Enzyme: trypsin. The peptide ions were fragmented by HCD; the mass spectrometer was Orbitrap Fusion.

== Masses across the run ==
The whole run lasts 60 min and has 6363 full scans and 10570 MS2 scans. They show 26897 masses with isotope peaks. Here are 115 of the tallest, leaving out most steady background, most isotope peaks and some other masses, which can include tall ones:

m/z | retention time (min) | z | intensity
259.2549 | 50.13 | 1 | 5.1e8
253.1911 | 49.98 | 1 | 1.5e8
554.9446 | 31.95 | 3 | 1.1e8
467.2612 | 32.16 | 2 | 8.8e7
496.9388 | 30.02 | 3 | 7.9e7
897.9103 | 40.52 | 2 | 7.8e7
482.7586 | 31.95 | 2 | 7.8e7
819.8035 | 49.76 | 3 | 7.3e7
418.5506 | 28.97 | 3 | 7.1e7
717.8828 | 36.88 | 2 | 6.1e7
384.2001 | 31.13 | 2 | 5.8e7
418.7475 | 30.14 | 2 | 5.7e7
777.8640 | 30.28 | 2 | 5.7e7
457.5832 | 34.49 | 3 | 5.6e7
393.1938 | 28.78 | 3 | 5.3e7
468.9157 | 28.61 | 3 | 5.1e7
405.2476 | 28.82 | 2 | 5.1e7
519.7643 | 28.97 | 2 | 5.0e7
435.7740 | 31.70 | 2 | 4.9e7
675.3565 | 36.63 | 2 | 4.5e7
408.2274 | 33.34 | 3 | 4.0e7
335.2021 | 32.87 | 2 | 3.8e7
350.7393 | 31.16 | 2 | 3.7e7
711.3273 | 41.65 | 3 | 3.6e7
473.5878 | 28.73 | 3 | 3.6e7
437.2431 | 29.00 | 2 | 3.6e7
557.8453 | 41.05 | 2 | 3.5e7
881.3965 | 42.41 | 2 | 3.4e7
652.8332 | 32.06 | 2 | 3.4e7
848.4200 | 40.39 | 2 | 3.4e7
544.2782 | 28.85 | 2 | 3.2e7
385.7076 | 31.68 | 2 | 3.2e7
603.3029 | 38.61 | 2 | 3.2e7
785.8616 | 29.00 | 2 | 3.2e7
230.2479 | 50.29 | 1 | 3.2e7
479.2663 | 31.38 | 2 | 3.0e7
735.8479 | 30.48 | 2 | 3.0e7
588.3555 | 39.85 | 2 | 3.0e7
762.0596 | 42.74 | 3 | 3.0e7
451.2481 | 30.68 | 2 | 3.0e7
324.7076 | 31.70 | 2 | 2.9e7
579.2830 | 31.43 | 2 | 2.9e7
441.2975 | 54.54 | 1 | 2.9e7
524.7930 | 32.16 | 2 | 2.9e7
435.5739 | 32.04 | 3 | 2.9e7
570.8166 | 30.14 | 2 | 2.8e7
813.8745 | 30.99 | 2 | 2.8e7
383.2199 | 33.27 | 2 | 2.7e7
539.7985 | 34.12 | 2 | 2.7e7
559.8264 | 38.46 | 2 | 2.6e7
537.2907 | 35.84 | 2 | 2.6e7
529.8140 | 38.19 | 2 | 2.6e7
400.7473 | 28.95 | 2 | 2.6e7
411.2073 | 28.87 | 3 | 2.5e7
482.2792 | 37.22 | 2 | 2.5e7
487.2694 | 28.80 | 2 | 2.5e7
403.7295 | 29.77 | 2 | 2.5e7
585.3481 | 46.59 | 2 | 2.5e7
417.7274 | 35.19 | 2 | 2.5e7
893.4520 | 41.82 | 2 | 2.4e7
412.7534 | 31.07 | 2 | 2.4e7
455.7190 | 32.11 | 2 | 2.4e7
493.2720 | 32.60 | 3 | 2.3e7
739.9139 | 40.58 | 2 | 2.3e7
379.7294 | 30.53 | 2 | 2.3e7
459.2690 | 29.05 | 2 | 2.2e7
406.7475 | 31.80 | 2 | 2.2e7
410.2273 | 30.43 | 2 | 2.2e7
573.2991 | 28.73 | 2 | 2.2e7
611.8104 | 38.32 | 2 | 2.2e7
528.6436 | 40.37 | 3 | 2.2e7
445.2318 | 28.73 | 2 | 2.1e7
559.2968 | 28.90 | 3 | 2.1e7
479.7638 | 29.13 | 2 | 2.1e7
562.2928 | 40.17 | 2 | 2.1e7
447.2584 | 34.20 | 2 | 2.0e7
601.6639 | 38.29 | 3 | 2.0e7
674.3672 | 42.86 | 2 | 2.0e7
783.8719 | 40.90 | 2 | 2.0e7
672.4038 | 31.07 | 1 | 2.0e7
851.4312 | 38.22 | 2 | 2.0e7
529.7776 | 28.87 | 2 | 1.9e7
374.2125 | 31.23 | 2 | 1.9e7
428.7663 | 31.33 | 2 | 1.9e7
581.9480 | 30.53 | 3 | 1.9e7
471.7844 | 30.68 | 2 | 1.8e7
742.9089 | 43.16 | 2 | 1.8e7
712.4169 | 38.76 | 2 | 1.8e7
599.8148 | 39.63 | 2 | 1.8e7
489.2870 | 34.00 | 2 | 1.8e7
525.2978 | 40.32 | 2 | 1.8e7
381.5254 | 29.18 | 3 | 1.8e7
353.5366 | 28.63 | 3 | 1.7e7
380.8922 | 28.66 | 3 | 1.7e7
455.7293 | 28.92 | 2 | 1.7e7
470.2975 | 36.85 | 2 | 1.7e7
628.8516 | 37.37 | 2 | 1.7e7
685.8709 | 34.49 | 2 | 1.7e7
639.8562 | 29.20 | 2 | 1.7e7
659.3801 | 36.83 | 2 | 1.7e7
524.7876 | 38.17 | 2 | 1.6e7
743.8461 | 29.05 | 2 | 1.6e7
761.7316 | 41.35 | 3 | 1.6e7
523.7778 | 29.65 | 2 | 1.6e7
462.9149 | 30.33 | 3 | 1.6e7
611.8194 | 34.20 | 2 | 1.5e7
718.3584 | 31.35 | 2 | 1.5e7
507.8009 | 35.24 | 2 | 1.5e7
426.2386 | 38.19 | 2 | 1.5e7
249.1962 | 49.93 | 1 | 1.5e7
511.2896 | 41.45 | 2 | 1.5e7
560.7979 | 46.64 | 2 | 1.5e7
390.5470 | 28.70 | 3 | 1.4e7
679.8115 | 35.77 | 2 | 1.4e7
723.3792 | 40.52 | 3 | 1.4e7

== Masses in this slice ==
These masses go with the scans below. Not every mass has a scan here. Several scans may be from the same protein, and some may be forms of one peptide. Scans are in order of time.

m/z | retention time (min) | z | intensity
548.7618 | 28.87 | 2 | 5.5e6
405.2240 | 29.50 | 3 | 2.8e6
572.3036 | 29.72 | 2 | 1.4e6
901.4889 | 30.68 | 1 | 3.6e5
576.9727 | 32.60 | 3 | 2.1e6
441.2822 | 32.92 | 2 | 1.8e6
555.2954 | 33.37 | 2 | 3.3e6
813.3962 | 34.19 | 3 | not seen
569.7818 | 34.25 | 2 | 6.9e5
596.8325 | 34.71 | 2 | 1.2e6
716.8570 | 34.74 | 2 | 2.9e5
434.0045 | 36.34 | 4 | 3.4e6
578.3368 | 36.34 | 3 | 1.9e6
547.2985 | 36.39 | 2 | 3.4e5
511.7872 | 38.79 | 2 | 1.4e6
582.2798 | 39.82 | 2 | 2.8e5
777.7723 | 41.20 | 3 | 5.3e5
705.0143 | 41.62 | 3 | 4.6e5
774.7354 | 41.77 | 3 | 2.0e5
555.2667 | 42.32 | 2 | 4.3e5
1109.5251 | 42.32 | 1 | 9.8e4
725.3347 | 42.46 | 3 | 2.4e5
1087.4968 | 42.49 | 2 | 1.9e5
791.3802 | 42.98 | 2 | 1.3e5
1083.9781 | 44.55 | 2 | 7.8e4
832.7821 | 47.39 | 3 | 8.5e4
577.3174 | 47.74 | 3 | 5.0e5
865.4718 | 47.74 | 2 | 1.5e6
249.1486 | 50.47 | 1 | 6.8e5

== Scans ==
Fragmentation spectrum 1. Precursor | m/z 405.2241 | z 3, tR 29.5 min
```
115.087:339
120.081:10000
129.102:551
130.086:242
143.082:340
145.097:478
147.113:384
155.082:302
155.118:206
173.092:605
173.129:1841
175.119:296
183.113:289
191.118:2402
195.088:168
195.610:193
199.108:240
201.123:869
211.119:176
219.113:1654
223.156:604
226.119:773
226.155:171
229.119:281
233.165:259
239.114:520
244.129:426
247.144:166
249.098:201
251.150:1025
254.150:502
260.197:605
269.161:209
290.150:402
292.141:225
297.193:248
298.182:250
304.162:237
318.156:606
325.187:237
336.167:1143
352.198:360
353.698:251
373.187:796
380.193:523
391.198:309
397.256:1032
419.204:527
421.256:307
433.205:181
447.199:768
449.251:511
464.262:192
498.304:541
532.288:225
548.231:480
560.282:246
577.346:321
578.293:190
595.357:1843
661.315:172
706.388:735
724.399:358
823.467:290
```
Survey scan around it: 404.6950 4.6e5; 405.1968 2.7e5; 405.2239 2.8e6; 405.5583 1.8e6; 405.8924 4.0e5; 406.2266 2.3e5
Peak annotations: y1 +K = 147.113, y2 +L = 260.197, y3 +H = 397.256, y4 +T = 498.304, y5 +P = 595.357, y5^2 = 298.182, y6 +E = 724.399, y7 +V = 823.467, b2 +FA = 219.113, b3 +A = 290.150, b4 +T = 391.198, y1-18 = 129.102, y1-17 = 130.086, y5-18 = 577.346, y6-18 = 706.388, y6-18^2 = 353.698, b4-18 = 373.187, a2 = 191.118, int(AA-28) = 115.087, int(AA) = 143.082, int(AT-28) = 145.097, int(AT-18) = 155.082, int(AT) = 173.092, int(TV-28) = 173.129, int(TV-18) = 183.113, int(PT) = 199.108, int(TV) = 201.123, int(TH-28) = 211.119, int(HL-28) = 223.156, int(AAT-18) = 226.119, int(VE) = 229.119, int(TH) = 239.114, int(AAT) = 244.129, int(HL) = 251.150, int(PTH-18) = 318.156, int(PTH) = 336.167, int(THL) = 352.198, int(PTHL) = 449.251, immonium F = 120.081
Candidate: FAATVEPTHLK, probability 99%

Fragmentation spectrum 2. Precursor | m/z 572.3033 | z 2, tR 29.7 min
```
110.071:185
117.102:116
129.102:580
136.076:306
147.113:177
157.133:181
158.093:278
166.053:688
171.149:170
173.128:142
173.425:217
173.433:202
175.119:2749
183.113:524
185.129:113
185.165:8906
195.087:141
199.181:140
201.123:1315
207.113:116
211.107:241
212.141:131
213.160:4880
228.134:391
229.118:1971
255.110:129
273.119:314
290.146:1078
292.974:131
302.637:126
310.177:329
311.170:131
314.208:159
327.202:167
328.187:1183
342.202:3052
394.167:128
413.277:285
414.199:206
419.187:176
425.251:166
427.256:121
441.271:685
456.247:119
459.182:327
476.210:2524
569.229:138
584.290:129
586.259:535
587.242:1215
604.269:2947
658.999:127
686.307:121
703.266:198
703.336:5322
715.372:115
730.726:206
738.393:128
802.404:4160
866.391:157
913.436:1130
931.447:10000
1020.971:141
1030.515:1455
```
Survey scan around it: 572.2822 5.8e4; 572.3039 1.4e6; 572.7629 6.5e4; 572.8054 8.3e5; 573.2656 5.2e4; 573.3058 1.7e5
Peak annotations: y1 +R = 175.119, y2 +D = 290.146, y3 +E = 419.187, y4 +G = 476.210, y5 +Q = 604.269, y5^2 = 302.637, y6 +V = 703.336, y7 +V = 802.404, y8 +E = 931.447, y9 +V = 1030.515, b2 +IV = 213.160, b3 +E = 342.202, b4 +V = 441.271, y1-17 = 158.093, y2-17 = 273.119, y4-17 = 459.182, y5-18 = 586.259, y5-17 = 587.242, y6-17 = 686.307, y8-18 = 913.436, a2 = 185.165, a3 = 314.208, a4 = 413.277, int(VE-28) = 201.123, int(VE-18) = 211.107, int(VQ) = 228.134, int(VE) = 229.118, int(VEV-18) = 310.177, int(VVQ) = 327.202, int(VEV) = 328.187, int(VQGE) = 414.199, int(VEVV) = 427.256, int(EVVQ) = 456.247
Candidate: IVEVVQGEDR, probability 99%

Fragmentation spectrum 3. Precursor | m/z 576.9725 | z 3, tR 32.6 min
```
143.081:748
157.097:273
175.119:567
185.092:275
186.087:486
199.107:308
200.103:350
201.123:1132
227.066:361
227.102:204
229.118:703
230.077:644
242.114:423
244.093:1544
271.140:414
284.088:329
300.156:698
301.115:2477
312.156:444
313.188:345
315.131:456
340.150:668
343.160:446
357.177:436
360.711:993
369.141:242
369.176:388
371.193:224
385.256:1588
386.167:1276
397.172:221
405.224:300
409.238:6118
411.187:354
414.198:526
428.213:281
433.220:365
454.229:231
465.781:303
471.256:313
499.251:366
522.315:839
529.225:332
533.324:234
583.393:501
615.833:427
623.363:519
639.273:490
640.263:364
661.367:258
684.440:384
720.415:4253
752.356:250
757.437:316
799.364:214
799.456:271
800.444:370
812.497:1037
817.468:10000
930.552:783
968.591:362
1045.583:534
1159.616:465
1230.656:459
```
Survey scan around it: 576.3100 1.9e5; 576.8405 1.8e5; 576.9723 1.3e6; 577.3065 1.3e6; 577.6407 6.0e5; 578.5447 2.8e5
Peak annotations: y1 +R = 175.119, y3 +PI = 385.256, y4 +H = 522.315, y5 +T = 623.363, y6 +P = 720.415, y6^2 = 360.711, y7 +P = 817.468, y7^2 = 409.238, y8 +L = 930.552, y8^2 = 465.781, y9 +D = 1045.583, y11 +NA = 1230.656, y11^2 = 615.833, b2 +AQ = 200.103, b3 +D = 315.131, b4 +I = 428.213, b5 +A = 499.251, b8 +NAD = 799.364, y7-18 = 799.456, y7-17 = 800.444, b4-17 = 411.187, a5 = 471.256, int(AN) = 186.087, int(PT) = 199.107, int(DI-28) = 201.123, int(DI) = 229.118, int(QD) = 244.093, int(DIA) = 300.156, int(NAD) = 301.115, int(QDI) = 357.177, int(DIAN) = 414.198, int(PPTH) = 433.220
Candidate: AQDIANADLPPTHPIR, probability 99%

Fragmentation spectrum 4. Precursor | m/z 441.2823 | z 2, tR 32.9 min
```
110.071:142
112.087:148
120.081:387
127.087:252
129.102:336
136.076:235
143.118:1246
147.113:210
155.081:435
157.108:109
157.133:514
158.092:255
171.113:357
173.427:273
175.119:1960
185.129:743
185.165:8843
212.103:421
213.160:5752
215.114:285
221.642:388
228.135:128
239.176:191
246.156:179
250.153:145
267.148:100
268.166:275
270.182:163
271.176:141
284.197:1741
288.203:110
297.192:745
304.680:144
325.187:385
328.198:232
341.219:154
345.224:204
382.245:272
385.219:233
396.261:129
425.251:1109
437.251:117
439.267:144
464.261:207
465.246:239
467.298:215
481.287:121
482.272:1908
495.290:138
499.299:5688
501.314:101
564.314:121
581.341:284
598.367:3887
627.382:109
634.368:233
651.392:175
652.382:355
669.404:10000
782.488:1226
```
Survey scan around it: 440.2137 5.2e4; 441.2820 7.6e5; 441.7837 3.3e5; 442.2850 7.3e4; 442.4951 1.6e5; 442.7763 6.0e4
Peak annotations: y1 +R = 175.119, y2 +L = 288.203, y3 +G = 345.224, y4^2 +P = 221.642, y5 +G = 499.299, y5^2 = 250.153, y6 +V = 598.367, y7 +A = 669.404, y8 +L = 782.488, b2 +VL = 213.160, b3 +A = 284.197, y1-18 = 157.108, y1-17 = 158.092, y2-17 = 271.176, y3-17 = 328.198, y4-17 = 425.251, y5-17 = 482.272, y6-17 = 581.341, y7-17 = 652.382, a2 = 185.165, int(GP-28) = 127.087, int(AV-28) = 143.118, int(GP) = 155.081, int(LA-28) = 157.133, int(AV) = 171.113, int(LA) = 185.129, int(GPG) = 212.103, int(AVG) = 228.135, int(PGL) = 268.166, int(AVGP) = 325.187, int(LAVG) = 341.219, immonium R-17 = 112.087
Candidate: VLAVGPGLR, probability 99%

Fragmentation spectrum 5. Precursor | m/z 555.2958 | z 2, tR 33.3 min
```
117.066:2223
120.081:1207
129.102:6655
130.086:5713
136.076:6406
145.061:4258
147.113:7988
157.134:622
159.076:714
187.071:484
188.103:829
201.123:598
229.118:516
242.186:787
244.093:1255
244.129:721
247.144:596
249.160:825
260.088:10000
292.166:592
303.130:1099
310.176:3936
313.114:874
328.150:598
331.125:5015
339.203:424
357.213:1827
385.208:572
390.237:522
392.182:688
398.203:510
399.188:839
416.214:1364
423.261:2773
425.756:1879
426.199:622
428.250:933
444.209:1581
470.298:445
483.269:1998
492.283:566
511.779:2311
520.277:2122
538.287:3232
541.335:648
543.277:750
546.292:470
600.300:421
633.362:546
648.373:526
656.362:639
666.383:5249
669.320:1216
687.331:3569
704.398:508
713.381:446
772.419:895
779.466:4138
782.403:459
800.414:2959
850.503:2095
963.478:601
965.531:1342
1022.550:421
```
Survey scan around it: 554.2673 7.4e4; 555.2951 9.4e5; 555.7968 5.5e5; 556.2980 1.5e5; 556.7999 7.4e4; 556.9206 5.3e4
Peak annotations: y1 +K = 147.113, y2 +Y = 310.176, y3 +L = 423.261, y4 +D = 538.287, y5 +K = 666.383, y6 +L = 779.466, y6^2 = 390.237, y7 +A = 850.503, y7^2 = 425.756, y8 +D = 965.531, y8^2 = 483.269, y9 +G = 1022.550, y9^2 = 511.779, b2 +SG = 145.061, b3 +D = 260.088, b4 +A = 331.125, b5 +L = 444.209, b7 +KD = 687.331, b8 +L = 800.414, b9 +Y = 963.478, y1-18 = 129.102, y1-17 = 130.086, y2-18 = 292.166, y4-18 = 520.277, y5-18 = 648.373, b4-18 = 313.114, b5-18 = 426.199, b7-18 = 669.320, b8-18 = 782.403, a2 = 117.066, a4 = 303.130, a5 = 416.214, a8 = 772.419, parent-18^2 = 546.292, int(DA-28) = 159.076, int(DA) = 187.071, int(DL-28) = 201.123, int(DL) = 229.118, int(LK) = 242.186, int(GDA) = 244.093, int(KD) = 244.129, int(LKD) = 357.213, int(DLY) = 392.182, int(DALK) = 428.250, int(LKDL) = 470.298, immonium Y = 136.076
Candidate: SGDALKDLYK, probability 99%

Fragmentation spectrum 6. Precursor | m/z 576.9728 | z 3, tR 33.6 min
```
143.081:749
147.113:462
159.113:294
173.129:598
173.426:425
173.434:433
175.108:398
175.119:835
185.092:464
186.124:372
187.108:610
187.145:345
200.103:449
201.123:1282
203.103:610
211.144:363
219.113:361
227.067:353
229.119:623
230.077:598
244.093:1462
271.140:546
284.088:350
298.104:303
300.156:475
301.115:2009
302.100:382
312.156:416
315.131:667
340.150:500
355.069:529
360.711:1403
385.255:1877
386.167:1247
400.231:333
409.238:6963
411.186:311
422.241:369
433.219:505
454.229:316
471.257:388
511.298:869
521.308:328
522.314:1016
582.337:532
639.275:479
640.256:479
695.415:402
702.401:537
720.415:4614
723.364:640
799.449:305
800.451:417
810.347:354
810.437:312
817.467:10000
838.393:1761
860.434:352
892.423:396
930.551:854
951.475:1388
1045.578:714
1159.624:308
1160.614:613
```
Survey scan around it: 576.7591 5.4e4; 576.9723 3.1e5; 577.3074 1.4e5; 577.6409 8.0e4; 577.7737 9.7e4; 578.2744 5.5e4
The same precursor as scan 3. The peaks in common include that scan's y3, y4, y6, y6^2, y7, y7^2, y8 and y9.
Peak annotations: y1 +R = 175.119, y3 +PI = 385.255, y4 +H = 522.314, y6 +PT = 720.415, y6^2 = 360.711, y7 +P = 817.467, y7^2 = 409.238, y8 +L = 930.551, y9 +D = 1045.578, b2 +AQ = 200.103, b3 +D = 315.131, y6-18 = 702.401, y7-18 = 799.449, y7-18^2 = 400.231, b3-17 = 298.104, b4-17 = 411.186, int(DI-28) = 201.123, int(LP) = 211.144, int(DI) = 229.119, int(QD) = 244.093, int(DIA) = 300.156, int(NAD) = 301.115, int(PPTH) = 433.219
Candidate: AQDIANADLPPTHPIR, probability 99%

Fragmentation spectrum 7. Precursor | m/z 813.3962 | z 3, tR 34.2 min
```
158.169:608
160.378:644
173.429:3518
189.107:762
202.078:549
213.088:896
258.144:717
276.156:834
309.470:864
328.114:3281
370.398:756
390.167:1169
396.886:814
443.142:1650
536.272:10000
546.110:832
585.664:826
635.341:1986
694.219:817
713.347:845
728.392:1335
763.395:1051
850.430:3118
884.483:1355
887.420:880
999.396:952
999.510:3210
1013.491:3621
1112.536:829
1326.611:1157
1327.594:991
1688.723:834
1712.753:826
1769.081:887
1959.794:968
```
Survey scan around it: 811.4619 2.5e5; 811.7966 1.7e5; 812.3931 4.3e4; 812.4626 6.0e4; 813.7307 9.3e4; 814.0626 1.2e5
Peak annotations: y2 +EK = 276.156, y4 +PY = 536.272, y5 +V = 635.341, y6 +Q = 763.395, y7 +S = 850.430, y8 +Y = 1013.491, b6 = 728.392, b8 +GV = 884.483, b9 +D = 999.510, b12 +PDD = 1326.611, b13^2 +V = 713.347, y2-18 = 258.144, int(DP) = 213.088, int(DPD) = 328.114, int(PYE) = 390.167, int(DPDD) = 443.142
Candidate: LKTQQEGVDPDDVYSQVPYEK, probability 99%

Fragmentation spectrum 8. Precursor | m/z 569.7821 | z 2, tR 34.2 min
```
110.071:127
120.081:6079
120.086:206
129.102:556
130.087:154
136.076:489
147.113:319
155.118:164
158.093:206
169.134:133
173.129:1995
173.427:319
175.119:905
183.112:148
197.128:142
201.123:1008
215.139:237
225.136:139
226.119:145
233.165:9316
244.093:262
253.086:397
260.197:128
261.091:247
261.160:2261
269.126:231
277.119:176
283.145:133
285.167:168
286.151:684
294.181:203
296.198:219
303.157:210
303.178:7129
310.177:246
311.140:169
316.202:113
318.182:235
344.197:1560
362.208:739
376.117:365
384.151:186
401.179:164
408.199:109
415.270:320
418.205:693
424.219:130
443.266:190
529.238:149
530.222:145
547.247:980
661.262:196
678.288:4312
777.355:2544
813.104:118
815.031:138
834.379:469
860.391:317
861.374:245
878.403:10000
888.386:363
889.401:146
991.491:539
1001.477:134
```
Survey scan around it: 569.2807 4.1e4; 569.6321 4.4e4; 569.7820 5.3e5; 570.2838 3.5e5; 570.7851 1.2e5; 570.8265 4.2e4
Peak annotations: y1 +R = 175.119, y2 +Q = 303.178, y3 +D = 418.205, y4 +E = 547.247, y5 +M = 678.288, y6 +V = 777.355, y7 +T = 878.403, y8 +I = 991.491, b2 +FI = 261.160, b3 +T = 362.208, y1-17 = 158.093, y2-18 = 285.167, y2-17 = 286.151, y3-17 = 401.179, y4-18 = 529.238, y4-17 = 530.222, y5-17 = 661.262, y7-18 = 860.391, y7-17 = 861.374, b3-18 = 344.197, b4-18 = 443.266, a2 = 233.165, int(TV-28) = 173.129, int(TV-18) = 183.112, int(IT-18) = 197.128, int(TV) = 201.123, int(IT) = 215.139, int(DQ) = 244.093, int(ME) = 261.091, int(MED) = 376.117, immonium F = 120.081
Candidate: FITVMEDQR, probability 99%

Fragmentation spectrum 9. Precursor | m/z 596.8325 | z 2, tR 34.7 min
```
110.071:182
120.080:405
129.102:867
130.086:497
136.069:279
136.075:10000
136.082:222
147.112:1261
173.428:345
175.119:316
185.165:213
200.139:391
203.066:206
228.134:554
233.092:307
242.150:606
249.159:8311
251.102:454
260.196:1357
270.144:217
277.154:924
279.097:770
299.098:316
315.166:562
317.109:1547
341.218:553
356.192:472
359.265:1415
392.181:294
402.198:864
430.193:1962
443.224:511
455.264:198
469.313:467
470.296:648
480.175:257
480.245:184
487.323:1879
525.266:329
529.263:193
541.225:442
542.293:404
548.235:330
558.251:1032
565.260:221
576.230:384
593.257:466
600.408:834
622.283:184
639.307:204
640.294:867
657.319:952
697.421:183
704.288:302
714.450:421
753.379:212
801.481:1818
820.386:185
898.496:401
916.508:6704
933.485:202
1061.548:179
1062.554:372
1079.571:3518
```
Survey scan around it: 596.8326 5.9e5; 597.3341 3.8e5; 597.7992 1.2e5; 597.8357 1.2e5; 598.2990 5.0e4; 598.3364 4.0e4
Peak annotations: y1 +K = 147.112, y2 +L = 260.196, y3 +V = 359.265, y4 +Q = 487.323, y5 +I = 600.408, y6 +N = 714.450, y7 +S = 801.481, y8 +D = 916.508, y9 +Y = 1079.571, b2 +IY = 277.154, b3 +D = 392.181, b5 +SN = 593.257, y1-18 = 129.102, y1-17 = 130.086, y4-18 = 469.313, y4-17 = 470.296, y6-17 = 697.421, y8-18 = 898.496, y9-17 = 1062.554, b5-17 = 576.230, a2 = 249.159, a5 = 565.260, int(NI-28) = 200.139, int(DS) = 203.066, int(NI) = 228.134, int(IQ) = 242.150, int(YD-28) = 251.102, int(YD) = 279.097, int(DSN-18) = 299.098, int(SNI) = 315.166, int(DSN) = 317.109, int(IQV) = 341.218, int(NIQ) = 356.192, int(DSNI) = 430.193, int(SNIQ) = 443.224, int(NIQV) = 455.264, int(YDSN) = 480.175, immonium Y = 136.075
Candidate: IYDSNIQVLK, probability 99%

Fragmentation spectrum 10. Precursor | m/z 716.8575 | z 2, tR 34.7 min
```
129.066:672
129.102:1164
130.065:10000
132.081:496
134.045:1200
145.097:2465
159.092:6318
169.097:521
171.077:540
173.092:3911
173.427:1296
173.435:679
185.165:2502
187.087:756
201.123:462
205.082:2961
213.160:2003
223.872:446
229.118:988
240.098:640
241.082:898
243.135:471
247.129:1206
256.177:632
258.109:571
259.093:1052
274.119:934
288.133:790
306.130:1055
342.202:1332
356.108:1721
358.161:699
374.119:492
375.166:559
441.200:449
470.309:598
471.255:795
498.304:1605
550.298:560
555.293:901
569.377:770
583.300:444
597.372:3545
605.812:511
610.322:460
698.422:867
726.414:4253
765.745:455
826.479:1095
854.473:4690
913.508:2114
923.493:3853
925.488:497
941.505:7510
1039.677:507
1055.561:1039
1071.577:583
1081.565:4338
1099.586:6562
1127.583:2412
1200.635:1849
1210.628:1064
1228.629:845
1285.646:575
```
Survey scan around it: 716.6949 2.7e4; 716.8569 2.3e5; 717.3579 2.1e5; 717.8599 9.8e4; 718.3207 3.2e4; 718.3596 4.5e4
Peak annotations: y1 +D = 134.045, y2 +A = 205.082, y3 +T = 306.130, b2 +VR = 256.177, b4 +EI = 498.304, b5 +V = 597.372, b6 +E = 726.414, b7 +Q = 854.473, b8 +S = 941.505, b8^2 = 471.255, b9 +W = 1127.583, b10 +T = 1228.629, b8-18 = 923.493, b9-18^2 = 555.293, b10-18 = 1210.628, b10-18^2 = 605.812, a4 = 470.309, a5 = 569.377, a6 = 698.422, a7 = 826.479, a8 = 913.508, a9 = 1099.586, a10 = 1200.635, int(TA-28) = 145.097, int(TA) = 173.092, int(IV-28) = 185.165, int(VE-28) = 201.123, int(IV) = 213.160, int(VE) = 229.118, int(EQ-18) = 240.098, int(EI) = 243.135, int(EQ) = 258.109, int(SW) = 274.119, int(WT) = 288.133, int(EIV) = 342.202, int(SWT) = 375.166, immonium W = 159.092
Candidate: VREIVEQSWTAD, probability 99%

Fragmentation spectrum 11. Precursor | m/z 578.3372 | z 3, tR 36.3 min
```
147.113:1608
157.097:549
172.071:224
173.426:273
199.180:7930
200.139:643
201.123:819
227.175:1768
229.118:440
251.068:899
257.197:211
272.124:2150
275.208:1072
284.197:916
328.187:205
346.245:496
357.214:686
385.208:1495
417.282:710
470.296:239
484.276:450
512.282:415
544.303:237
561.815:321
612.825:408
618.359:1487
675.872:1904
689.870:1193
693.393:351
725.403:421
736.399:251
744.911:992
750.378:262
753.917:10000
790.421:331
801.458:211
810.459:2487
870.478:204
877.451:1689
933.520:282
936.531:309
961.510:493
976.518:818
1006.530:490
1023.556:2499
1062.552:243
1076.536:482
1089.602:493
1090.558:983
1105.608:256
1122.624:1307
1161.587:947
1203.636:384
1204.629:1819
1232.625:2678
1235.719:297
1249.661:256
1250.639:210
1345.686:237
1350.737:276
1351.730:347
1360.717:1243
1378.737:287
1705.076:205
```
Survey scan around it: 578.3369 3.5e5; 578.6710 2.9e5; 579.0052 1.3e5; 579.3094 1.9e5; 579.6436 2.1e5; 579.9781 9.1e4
Peak annotations: y1 +K = 147.113, y2 +K = 275.208, y3 +A = 346.245, y4 +A = 417.282, y6 +FE = 693.393, y8 +SR = 936.531, y9 +S = 1023.556, y9^2 = 512.282, y10 +V = 1122.624, y10^2 = 561.815, y11 +L = 1235.719, y11^2 = 618.359, y12 +D = 1350.737, y12^2 = 675.872, y13^2 +V = 725.403, y14^2 +G = 753.917, y15^2 +I = 810.459, b2 +II = 227.175, b3 +G = 284.197, y2-18 = 257.197, y9-17 = 1006.530, y10-17 = 1105.608, y14-18^2 = 744.911, y15-18^2 = 801.458, a2 = 199.180, int(GV) = 157.097, int(AK) = 200.139, int(DL-28) = 201.123, int(DL) = 229.118, int(GVD) = 272.124, int(VDL) = 328.187, int(IGVD) = 385.208, y12 iso1 = 1351.730
Candidate: IIGVDLVSSRFEAAKK, probability 99%

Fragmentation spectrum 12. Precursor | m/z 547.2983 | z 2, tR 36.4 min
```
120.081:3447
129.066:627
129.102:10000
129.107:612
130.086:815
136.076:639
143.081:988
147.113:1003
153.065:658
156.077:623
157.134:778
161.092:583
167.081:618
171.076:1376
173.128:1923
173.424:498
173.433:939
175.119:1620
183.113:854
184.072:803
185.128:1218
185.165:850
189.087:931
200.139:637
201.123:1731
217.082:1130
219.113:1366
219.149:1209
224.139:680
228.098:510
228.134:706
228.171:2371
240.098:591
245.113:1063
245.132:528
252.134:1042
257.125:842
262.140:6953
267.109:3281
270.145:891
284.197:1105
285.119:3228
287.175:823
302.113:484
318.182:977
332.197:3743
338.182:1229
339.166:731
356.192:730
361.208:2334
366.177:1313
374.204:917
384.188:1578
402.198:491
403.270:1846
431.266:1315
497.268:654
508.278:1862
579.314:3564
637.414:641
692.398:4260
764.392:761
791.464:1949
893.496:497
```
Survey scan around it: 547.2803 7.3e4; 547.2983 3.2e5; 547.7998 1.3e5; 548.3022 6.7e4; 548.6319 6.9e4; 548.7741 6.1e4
Peak annotations: y2 +KD = 262.140, y3 +V = 361.208, y4 +F = 508.278, y5 +A = 579.314, y6 +I = 692.398, y7 +V = 791.464, b5 = 402.198, y2-17 = 245.113, b3-18 = 184.072, b4-18 = 285.119, b5-18 = 384.188, b6-18 = 497.268, a5 = 374.204, int(VIA) = 284.197, int(AFV) = 318.182, int(IAF) = 332.197, int(VIAF) = 431.266, immonium F = 120.081
Candidate: GGSTVIAFVKD, probability 99%

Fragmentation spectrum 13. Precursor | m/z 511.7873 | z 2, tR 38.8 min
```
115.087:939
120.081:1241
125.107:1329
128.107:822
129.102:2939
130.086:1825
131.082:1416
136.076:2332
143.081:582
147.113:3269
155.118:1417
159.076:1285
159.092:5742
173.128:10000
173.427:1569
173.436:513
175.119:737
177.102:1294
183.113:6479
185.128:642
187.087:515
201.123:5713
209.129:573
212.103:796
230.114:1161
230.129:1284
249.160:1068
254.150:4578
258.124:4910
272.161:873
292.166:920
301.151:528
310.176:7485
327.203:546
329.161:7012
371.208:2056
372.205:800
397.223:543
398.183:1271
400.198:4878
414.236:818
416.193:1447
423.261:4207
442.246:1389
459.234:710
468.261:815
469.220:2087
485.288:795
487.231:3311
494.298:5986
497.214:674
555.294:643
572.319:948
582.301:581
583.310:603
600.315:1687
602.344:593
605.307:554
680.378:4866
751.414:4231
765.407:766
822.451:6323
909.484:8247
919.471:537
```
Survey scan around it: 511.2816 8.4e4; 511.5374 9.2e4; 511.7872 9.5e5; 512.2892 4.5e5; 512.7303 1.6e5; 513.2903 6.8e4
Peak annotations: y1 +K = 147.113, y2 +Y = 310.176, y3 +L = 423.261, y4 +A = 494.298, y5 +W = 680.378, y6 +A = 751.414, y7 +A = 822.451, y8 +S = 909.484, b2 +LS = 201.123, b3 +A = 272.161, b6 +AWA = 600.315, y1-18 = 129.102, y1-17 = 130.086, y2-18 = 292.166, b2-18 = 183.113, b3-18 = 254.150, b6-18 = 582.301, a2 = 173.128, a6 = 572.319, int(AA-28) = 115.087, int(SA-28) = 131.082, int(AA) = 143.081, int(SA) = 159.076, int(AL) = 185.128, int(SAA-18) = 212.103, int(SAA) = 230.114, int(AW-28) = 230.129, int(AW) = 258.124, int(AAW) = 329.161, int(WAL) = 371.208, int(AAWA) = 400.198, int(SAAW) = 416.193, int(AWAL) = 442.246, immonium Y = 136.076, immonium W = 159.092
Candidate: LSAAWALYK, probability 99%

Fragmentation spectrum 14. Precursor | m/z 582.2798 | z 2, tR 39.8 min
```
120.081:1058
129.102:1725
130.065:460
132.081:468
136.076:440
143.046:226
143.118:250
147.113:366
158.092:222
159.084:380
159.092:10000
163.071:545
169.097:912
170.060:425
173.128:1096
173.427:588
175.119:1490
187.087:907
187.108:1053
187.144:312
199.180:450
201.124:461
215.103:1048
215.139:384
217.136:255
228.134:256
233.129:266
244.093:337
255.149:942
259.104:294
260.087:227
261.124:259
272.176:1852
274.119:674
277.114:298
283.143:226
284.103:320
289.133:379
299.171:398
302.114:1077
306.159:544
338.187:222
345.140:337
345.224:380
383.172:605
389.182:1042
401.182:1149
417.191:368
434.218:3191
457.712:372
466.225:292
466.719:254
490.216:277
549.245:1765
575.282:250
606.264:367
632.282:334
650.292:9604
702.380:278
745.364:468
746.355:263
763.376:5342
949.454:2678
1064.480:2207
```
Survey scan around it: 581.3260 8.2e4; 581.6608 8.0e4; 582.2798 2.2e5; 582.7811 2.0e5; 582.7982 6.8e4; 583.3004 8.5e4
Peak annotations: y1 +R = 175.119, y2 +M = 306.159, y3 +Q = 434.218, y4 +D = 549.245, y5 +T = 650.292, y6 +L = 763.376, y7 +W = 949.454, y8 +D = 1064.480, b2 +VD = 215.103, b3 +W = 401.182, y1-17 = 158.092, y2-17 = 289.133, y3-17 = 417.191, y5-18 = 632.282, y6-18 = 745.364, y6-17 = 746.355, y7-18^2 = 466.225, y7-17^2 = 466.719, b3-18 = 383.172, a2 = 187.108, int(LT-28) = 187.144, int(LT) = 215.139, int(DQ) = 244.093, int(DW-28) = 274.119, int(DW) = 302.114, int(TDQ) = 345.140, immonium W = 159.092
Candidate: VDWLTDQMR, probability 99%

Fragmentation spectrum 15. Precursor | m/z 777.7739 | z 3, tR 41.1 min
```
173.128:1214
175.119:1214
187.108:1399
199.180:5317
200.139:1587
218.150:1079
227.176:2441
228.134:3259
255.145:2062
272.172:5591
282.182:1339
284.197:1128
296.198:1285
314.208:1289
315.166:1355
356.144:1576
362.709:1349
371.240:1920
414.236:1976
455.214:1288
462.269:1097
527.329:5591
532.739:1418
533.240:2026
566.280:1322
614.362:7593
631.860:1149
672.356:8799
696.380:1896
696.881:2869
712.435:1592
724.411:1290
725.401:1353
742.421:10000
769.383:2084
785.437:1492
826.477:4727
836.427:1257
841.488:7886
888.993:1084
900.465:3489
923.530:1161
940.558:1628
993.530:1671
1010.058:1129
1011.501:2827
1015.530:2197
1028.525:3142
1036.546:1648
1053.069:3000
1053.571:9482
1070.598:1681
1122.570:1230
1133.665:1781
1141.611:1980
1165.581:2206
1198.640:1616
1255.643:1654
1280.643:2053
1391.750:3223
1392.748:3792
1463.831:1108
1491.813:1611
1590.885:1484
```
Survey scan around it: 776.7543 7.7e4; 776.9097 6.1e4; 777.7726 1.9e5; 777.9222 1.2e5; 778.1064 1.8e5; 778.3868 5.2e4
Peak annotations: y1 +R = 175.119, y2 +P = 272.172, y3 +V = 371.240, y5 +GV = 527.329, y6 +S = 614.362, y7 +Q = 742.421, y8 +V = 841.488, y9 +V = 940.558, y11 +EE = 1198.640, y19^2 = 1053.069, b2 +LL = 227.176, b3 +S = 314.208, b6 +IER = 712.435, b7 +N = 826.477, b8 +P = 923.530, b8^2 = 462.269, b10 +PI = 1133.665, b11^2 +E = 631.860, b12 +E = 1391.750, b12^2 = 696.380, y2-17 = 255.145, y7-18 = 724.411, y7-18^2 = 362.709, b3-18 = 296.198, a2 = 199.180, int(VQ-28) = 200.139, int(VQ) = 228.134, int(VQS) = 315.166, int(VVQS) = 414.236, int(PPIEE) = 566.280, b12^2 iso1 = 696.881, b12 iso1 = 1392.748
Candidate: LLSIERNPPIEEVVQSGVVPR, probability 99%

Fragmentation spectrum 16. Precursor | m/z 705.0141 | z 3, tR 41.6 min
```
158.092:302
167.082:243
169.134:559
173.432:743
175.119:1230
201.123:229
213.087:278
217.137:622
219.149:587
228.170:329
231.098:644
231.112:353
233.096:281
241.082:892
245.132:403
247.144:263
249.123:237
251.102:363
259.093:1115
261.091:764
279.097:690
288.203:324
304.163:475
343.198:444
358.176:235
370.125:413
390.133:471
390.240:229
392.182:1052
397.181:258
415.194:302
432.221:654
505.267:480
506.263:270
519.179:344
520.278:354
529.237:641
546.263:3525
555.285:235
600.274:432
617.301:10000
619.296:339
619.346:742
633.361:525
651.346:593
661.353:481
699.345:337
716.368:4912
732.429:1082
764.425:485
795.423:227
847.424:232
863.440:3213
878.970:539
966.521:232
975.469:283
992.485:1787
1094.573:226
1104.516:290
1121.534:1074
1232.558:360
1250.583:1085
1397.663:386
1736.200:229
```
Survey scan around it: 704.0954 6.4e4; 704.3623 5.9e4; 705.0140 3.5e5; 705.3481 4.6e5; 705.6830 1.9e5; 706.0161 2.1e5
Peak annotations: y1 +R = 175.119, y2 +E = 304.163, y3 +Q = 432.221, y4 +N = 546.263, y5 +A = 617.301, y6 +V = 716.368, y7 +F = 863.440, y8 +E = 992.485, b2 +VK = 228.170, b3 +D = 343.198, b4 +Y = 506.263, b5 +L = 619.346, b6 +L = 732.429, b10 = 1250.583, b11 +F = 1397.663, b11^2 = 699.345, y1-17 = 158.092, y3-17 = 415.194, y4-17 = 529.237, y5-17 = 600.274, y10-18 = 1232.558, b9-17 = 1104.516, int(LM-28) = 217.137, int(FV-28) = 219.149, int(EE-28) = 231.098, int(ME-28) = 233.096, int(EE-18) = 241.082, int(LM) = 245.132, int(FV) = 247.144, int(DY-28) = 251.102, int(EE) = 259.093, int(ME) = 261.091, int(DY) = 279.097, int(MEE) = 390.133, int(YLL) = 390.240, int(DYL) = 392.182, int(DYLL) = 505.267, int(MEEE) = 519.179, int(KDYL) = 520.278
Candidate: VKDYLLMEEEFVANQER, probability 99%

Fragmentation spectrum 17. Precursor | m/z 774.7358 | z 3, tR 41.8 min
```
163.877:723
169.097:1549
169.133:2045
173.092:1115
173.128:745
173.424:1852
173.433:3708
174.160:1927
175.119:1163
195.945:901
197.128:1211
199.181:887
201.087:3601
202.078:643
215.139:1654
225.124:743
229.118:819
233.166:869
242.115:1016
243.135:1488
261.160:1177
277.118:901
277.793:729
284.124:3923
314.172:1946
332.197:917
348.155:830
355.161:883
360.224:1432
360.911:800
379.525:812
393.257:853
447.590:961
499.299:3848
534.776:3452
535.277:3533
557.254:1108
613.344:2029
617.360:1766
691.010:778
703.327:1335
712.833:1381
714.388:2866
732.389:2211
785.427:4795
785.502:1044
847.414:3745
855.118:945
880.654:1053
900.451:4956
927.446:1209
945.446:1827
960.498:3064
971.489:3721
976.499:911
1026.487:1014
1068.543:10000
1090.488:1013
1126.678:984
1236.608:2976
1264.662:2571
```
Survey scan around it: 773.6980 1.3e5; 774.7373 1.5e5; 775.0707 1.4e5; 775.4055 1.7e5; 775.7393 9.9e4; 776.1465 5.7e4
Peak annotations: y1 +R = 175.119, y4 +PNI = 499.299, y5 +N = 613.344, y6 +T = 714.388, y7 +A = 785.427, y8 +D = 900.451, y9 +A = 971.489, y10 +P = 1068.543, y10^2 = 534.776, y12 +PV = 1264.662, b7 = 703.327, b9 +IE = 945.446, b3-18 = 242.115, b6-17 = 557.254, b9-18 = 927.446, int(PAD) = 284.124, int(PADA) = 355.161, y10^2 iso1 = 535.277
Candidate: STATNVEIELPVPADATNPNIR, probability 99%

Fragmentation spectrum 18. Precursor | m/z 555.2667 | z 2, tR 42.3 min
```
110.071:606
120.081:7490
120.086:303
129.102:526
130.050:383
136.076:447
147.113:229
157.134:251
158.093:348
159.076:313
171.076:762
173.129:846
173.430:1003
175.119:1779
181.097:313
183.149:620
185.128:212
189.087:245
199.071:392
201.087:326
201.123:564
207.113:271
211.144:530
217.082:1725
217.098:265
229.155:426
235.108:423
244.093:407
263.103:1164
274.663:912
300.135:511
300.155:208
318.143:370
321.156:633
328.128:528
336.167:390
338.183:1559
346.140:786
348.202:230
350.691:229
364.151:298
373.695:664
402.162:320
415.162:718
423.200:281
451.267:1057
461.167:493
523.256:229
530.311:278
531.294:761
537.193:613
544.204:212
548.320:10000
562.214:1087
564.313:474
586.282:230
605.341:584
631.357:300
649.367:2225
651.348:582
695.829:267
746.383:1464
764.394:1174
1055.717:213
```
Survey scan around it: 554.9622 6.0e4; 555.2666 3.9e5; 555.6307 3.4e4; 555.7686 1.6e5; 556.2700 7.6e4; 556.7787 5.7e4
Peak annotations: y1 +R = 175.119, y2 +Y = 338.183, y3 +L = 451.267, y4 +P = 548.320, y4^2 = 274.663, y5 +T = 649.367, y6 +D = 764.394, b2 +[Gln->pyro-Glu]-QS = 199.071, b3 +F = 346.140, b4 +D = 461.167, b5 +T = 562.214, y1-17 = 158.093, y2-17 = 321.156, y4-18 = 530.311, y4-17 = 531.294, y5-18 = 631.357, y6-18 = 746.383, y6-18^2 = 373.695, b3-18 = 328.128, b5-18 = 544.204, a2 = 171.076, a3 = 318.143, int(PL-28) = 183.149, int(DT-28) = 189.087, int(SF-28) = 207.113, int(PL) = 211.144, int(DT) = 217.082, int(SF-18) = 217.098, int(SF) = 235.108, int(FD) = 263.103, int(FDT) = 364.151, immonium F = 120.081, immonium Y = 136.076
Candidate: [Gln->pyro-Glu]-QSFDTPLYR, probability 99%

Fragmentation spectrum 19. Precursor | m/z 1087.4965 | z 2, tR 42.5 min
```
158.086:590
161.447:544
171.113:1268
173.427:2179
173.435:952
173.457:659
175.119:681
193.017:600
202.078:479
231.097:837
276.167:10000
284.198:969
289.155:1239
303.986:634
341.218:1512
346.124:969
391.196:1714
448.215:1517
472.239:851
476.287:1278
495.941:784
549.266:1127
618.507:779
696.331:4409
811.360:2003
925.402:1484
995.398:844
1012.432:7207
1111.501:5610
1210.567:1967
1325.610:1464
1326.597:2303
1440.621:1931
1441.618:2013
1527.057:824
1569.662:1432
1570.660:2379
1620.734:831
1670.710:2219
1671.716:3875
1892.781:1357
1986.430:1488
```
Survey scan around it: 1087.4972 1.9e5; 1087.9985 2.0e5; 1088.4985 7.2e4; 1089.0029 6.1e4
Peak annotations: y1 +R = 175.119, y2 +T = 276.167, y3 +D = 391.196, y4 +G = 448.215, y5 +T = 549.266, y6 +F = 696.331, y7 +D = 811.360, y8 +N = 925.402, y9 +S = 1012.432, y10 +V = 1111.501, y11 +V = 1210.567, y12 +D = 1325.610, y13 +D = 1440.621, y14 +E = 1569.662, y15 +T = 1670.710, b2 +GI = 171.113, b3 +L = 284.198, b4 +G = 341.218, y9-17 = 995.398, int(TE) = 231.097, int(TED) = 346.124, y13 iso1 = 1441.618, y14 iso1 = 1570.660, y15 iso1 = 1671.716
Candidate: GILGYTEDDVVSNDFTGDTR, probability 99%

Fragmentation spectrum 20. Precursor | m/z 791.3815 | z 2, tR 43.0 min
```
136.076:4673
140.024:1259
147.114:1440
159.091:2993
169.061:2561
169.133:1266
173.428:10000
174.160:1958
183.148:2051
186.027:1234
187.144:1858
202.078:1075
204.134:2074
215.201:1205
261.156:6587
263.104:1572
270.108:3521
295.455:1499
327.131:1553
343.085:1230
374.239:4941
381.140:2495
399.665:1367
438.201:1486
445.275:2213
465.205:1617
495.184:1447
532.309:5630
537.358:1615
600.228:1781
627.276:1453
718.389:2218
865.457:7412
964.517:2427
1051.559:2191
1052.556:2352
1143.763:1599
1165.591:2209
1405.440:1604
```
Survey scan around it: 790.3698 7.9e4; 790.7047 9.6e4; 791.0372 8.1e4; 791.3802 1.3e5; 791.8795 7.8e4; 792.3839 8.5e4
Peak annotations: y1 +K = 147.114, y2 +G = 204.134, y3 +G = 261.156, y4 +L = 374.239, y5 +A = 445.275, y6 +S = 532.309, y7 +W = 718.389, y8 +F = 865.457, y9 +V = 964.517, y10 +S = 1051.559, y11 +N = 1165.591, b2-18 = 169.061, b3-18 = 270.108, b6-18 = 600.228, immonium W = 159.091, y10 iso1 = 1052.556
Candidate: EGTENSVFWSALGGK, probability 99%

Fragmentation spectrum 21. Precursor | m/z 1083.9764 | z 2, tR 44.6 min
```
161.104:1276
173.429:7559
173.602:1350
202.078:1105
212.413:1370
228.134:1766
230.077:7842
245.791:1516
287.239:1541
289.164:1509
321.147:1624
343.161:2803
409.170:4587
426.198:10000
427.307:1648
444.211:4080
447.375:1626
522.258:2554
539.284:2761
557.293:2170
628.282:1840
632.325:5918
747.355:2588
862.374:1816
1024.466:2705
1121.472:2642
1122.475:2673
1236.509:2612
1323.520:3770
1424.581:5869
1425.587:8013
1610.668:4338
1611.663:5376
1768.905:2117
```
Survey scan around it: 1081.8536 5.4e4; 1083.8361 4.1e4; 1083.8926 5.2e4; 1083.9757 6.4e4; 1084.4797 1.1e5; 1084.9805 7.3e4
Peak annotations: y6 = 632.325, y7 +D = 747.355, y8 +D = 862.374, y10 +MQ = 1121.472, y11 +D = 1236.509, y12 +S = 1323.520, y13 +T = 1424.581, y14 +W = 1610.668, b2 +DN = 230.077, b3 +L = 343.161, b4 +T = 444.211, b5 +L = 557.293, b4-18 = 426.198, b5-18 = 539.284, int(NL) = 228.134, y10 iso1 = 1122.475, y13 iso1 = 1425.587, y14 iso1 = 1611.663
Candidate: DNLTLWTSDMQDDAADDIK, probability 99%

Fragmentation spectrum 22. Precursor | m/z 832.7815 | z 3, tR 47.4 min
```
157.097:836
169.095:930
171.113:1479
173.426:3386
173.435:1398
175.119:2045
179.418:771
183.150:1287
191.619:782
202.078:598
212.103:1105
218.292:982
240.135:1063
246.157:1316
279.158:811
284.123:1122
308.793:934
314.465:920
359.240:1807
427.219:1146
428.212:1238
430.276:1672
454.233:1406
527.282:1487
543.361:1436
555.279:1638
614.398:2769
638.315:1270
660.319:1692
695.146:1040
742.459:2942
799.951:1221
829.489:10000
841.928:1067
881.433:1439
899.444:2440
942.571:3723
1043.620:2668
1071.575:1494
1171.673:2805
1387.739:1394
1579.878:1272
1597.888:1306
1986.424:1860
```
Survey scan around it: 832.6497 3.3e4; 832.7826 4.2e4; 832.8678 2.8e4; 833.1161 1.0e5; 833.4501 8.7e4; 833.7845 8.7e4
Peak annotations: y1 +R = 175.119, y2 +A = 246.157, y3 +L = 359.240, y4 +A = 430.276, y5 +L = 543.361, y6 +A = 614.398, y7 +Q = 742.459, y8 +S = 829.489, y9 +I = 942.571, y10 +T = 1043.620, y11 +Q = 1171.673, y15 = 1597.888, b2 +VA = 171.113, b7 = 660.319, b10 +PAA = 899.444, y15-18 = 1579.878, b5-18 = 428.212, b6-18 = 527.282, b10-18 = 881.433, int(PA) = 169.095, int(PAA) = 240.135, int(DPA) = 284.123, int(PLSE) = 427.219, int(PLSEQ) = 555.279
Candidate: VATSSVDPAAPLSEQTISQALALAR, probability 99%

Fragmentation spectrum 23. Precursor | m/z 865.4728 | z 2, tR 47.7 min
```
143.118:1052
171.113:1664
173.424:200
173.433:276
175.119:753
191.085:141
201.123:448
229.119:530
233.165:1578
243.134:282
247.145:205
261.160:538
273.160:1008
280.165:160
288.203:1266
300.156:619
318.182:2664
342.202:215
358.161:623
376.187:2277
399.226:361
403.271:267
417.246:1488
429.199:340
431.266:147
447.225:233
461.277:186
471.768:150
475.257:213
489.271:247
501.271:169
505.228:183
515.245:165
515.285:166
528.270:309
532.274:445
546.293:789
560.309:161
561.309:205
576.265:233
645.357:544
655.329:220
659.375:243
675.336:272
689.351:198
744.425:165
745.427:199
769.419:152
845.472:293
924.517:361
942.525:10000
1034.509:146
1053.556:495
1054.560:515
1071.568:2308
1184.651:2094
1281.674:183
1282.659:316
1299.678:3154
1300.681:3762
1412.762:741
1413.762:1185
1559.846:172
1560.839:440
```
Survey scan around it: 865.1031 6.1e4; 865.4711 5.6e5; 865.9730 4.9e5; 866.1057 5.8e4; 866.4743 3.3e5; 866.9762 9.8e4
Peak annotations: y1 +R = 175.119, y2 +I = 288.203, y3 +E = 417.246, y4 +D = 532.274, y5 +I = 645.357, y6 +V = 744.425, y7 +T = 845.472, y8 +P = 942.525, y8^2 = 471.768, y9 +E = 1071.568, y10 +L = 1184.651, y11 +D = 1299.678, y12 +I = 1412.762, y13 +F = 1559.846, b2 +AV = 171.113, b3 +F = 318.182, b4 +I = 431.266, b5 +D = 546.293, b6 +L = 659.375, y4-17 = 515.245, y8-18 = 924.517, y9-18 = 1053.556, y11-18 = 1281.674, y11-17 = 1282.659, a2 = 143.118, a4 = 403.271, int(TV) = 201.123, int(ID) = 229.119, int(FI-28) = 233.165, int(LE) = 243.134, int(VF) = 247.145, int(FI) = 261.160, int(IDL) = 342.202, int(DLE) = 358.161, int(FID) = 376.187, int(VFID) = 475.257, int(FIDL) = 489.271, int(PTVIDE) = 655.329, y9-18 iso1 = 1054.560, y11 iso1 = 1300.681, y12 iso1 = 1413.762
Candidate: AVFIDLEPTVIDEIR, probability 99%

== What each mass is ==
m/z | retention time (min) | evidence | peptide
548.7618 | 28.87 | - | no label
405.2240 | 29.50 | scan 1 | FAATVEPTHLK
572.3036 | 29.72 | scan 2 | IVEVVQGEDR
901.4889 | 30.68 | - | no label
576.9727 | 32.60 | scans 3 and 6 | AQDIANADLPPTHPIR
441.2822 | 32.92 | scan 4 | VLAVGPGLR
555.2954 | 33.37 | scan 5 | SGDALKDLYK
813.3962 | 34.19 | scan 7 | LKTQQEGVDPDDVYSQVPYEK
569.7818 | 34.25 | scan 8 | FITVMEDQR
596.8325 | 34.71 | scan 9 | IYDSNIQVLK
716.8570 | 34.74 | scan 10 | VREIVEQSWTAD
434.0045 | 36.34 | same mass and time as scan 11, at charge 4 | IIGVDLVSSRFEAAKK
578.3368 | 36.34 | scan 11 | IIGVDLVSSRFEAAKK
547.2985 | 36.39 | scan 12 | GGSTVIAFVKD
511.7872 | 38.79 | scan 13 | LSAAWALYK
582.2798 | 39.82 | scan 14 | VDWLTDQMR
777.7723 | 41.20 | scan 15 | LLSIERNPPIEEVVQSGVVPR
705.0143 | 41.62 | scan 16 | VKDYLLMEEEFVANQER
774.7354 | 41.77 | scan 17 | STATNVEIELPVPADATNPNIR
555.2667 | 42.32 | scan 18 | [Gln->pyro-Glu]-QSFDTPLYR
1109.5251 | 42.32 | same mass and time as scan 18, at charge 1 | [Gln->pyro-Glu]-QSFDTPLYR
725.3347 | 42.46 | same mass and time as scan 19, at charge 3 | GILGYTEDDVVSNDFTGDTR
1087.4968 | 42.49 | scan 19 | GILGYTEDDVVSNDFTGDTR
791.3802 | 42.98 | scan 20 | EGTENSVFWSALGGK
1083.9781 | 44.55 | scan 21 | DNLTLWTSDMQDDAADDIK
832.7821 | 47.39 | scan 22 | VATSSVDPAAPLSEQTISQALALAR
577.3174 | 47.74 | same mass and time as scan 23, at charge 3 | AVFIDLEPTVIDEIR
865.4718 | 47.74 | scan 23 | AVFIDLEPTVIDEIR
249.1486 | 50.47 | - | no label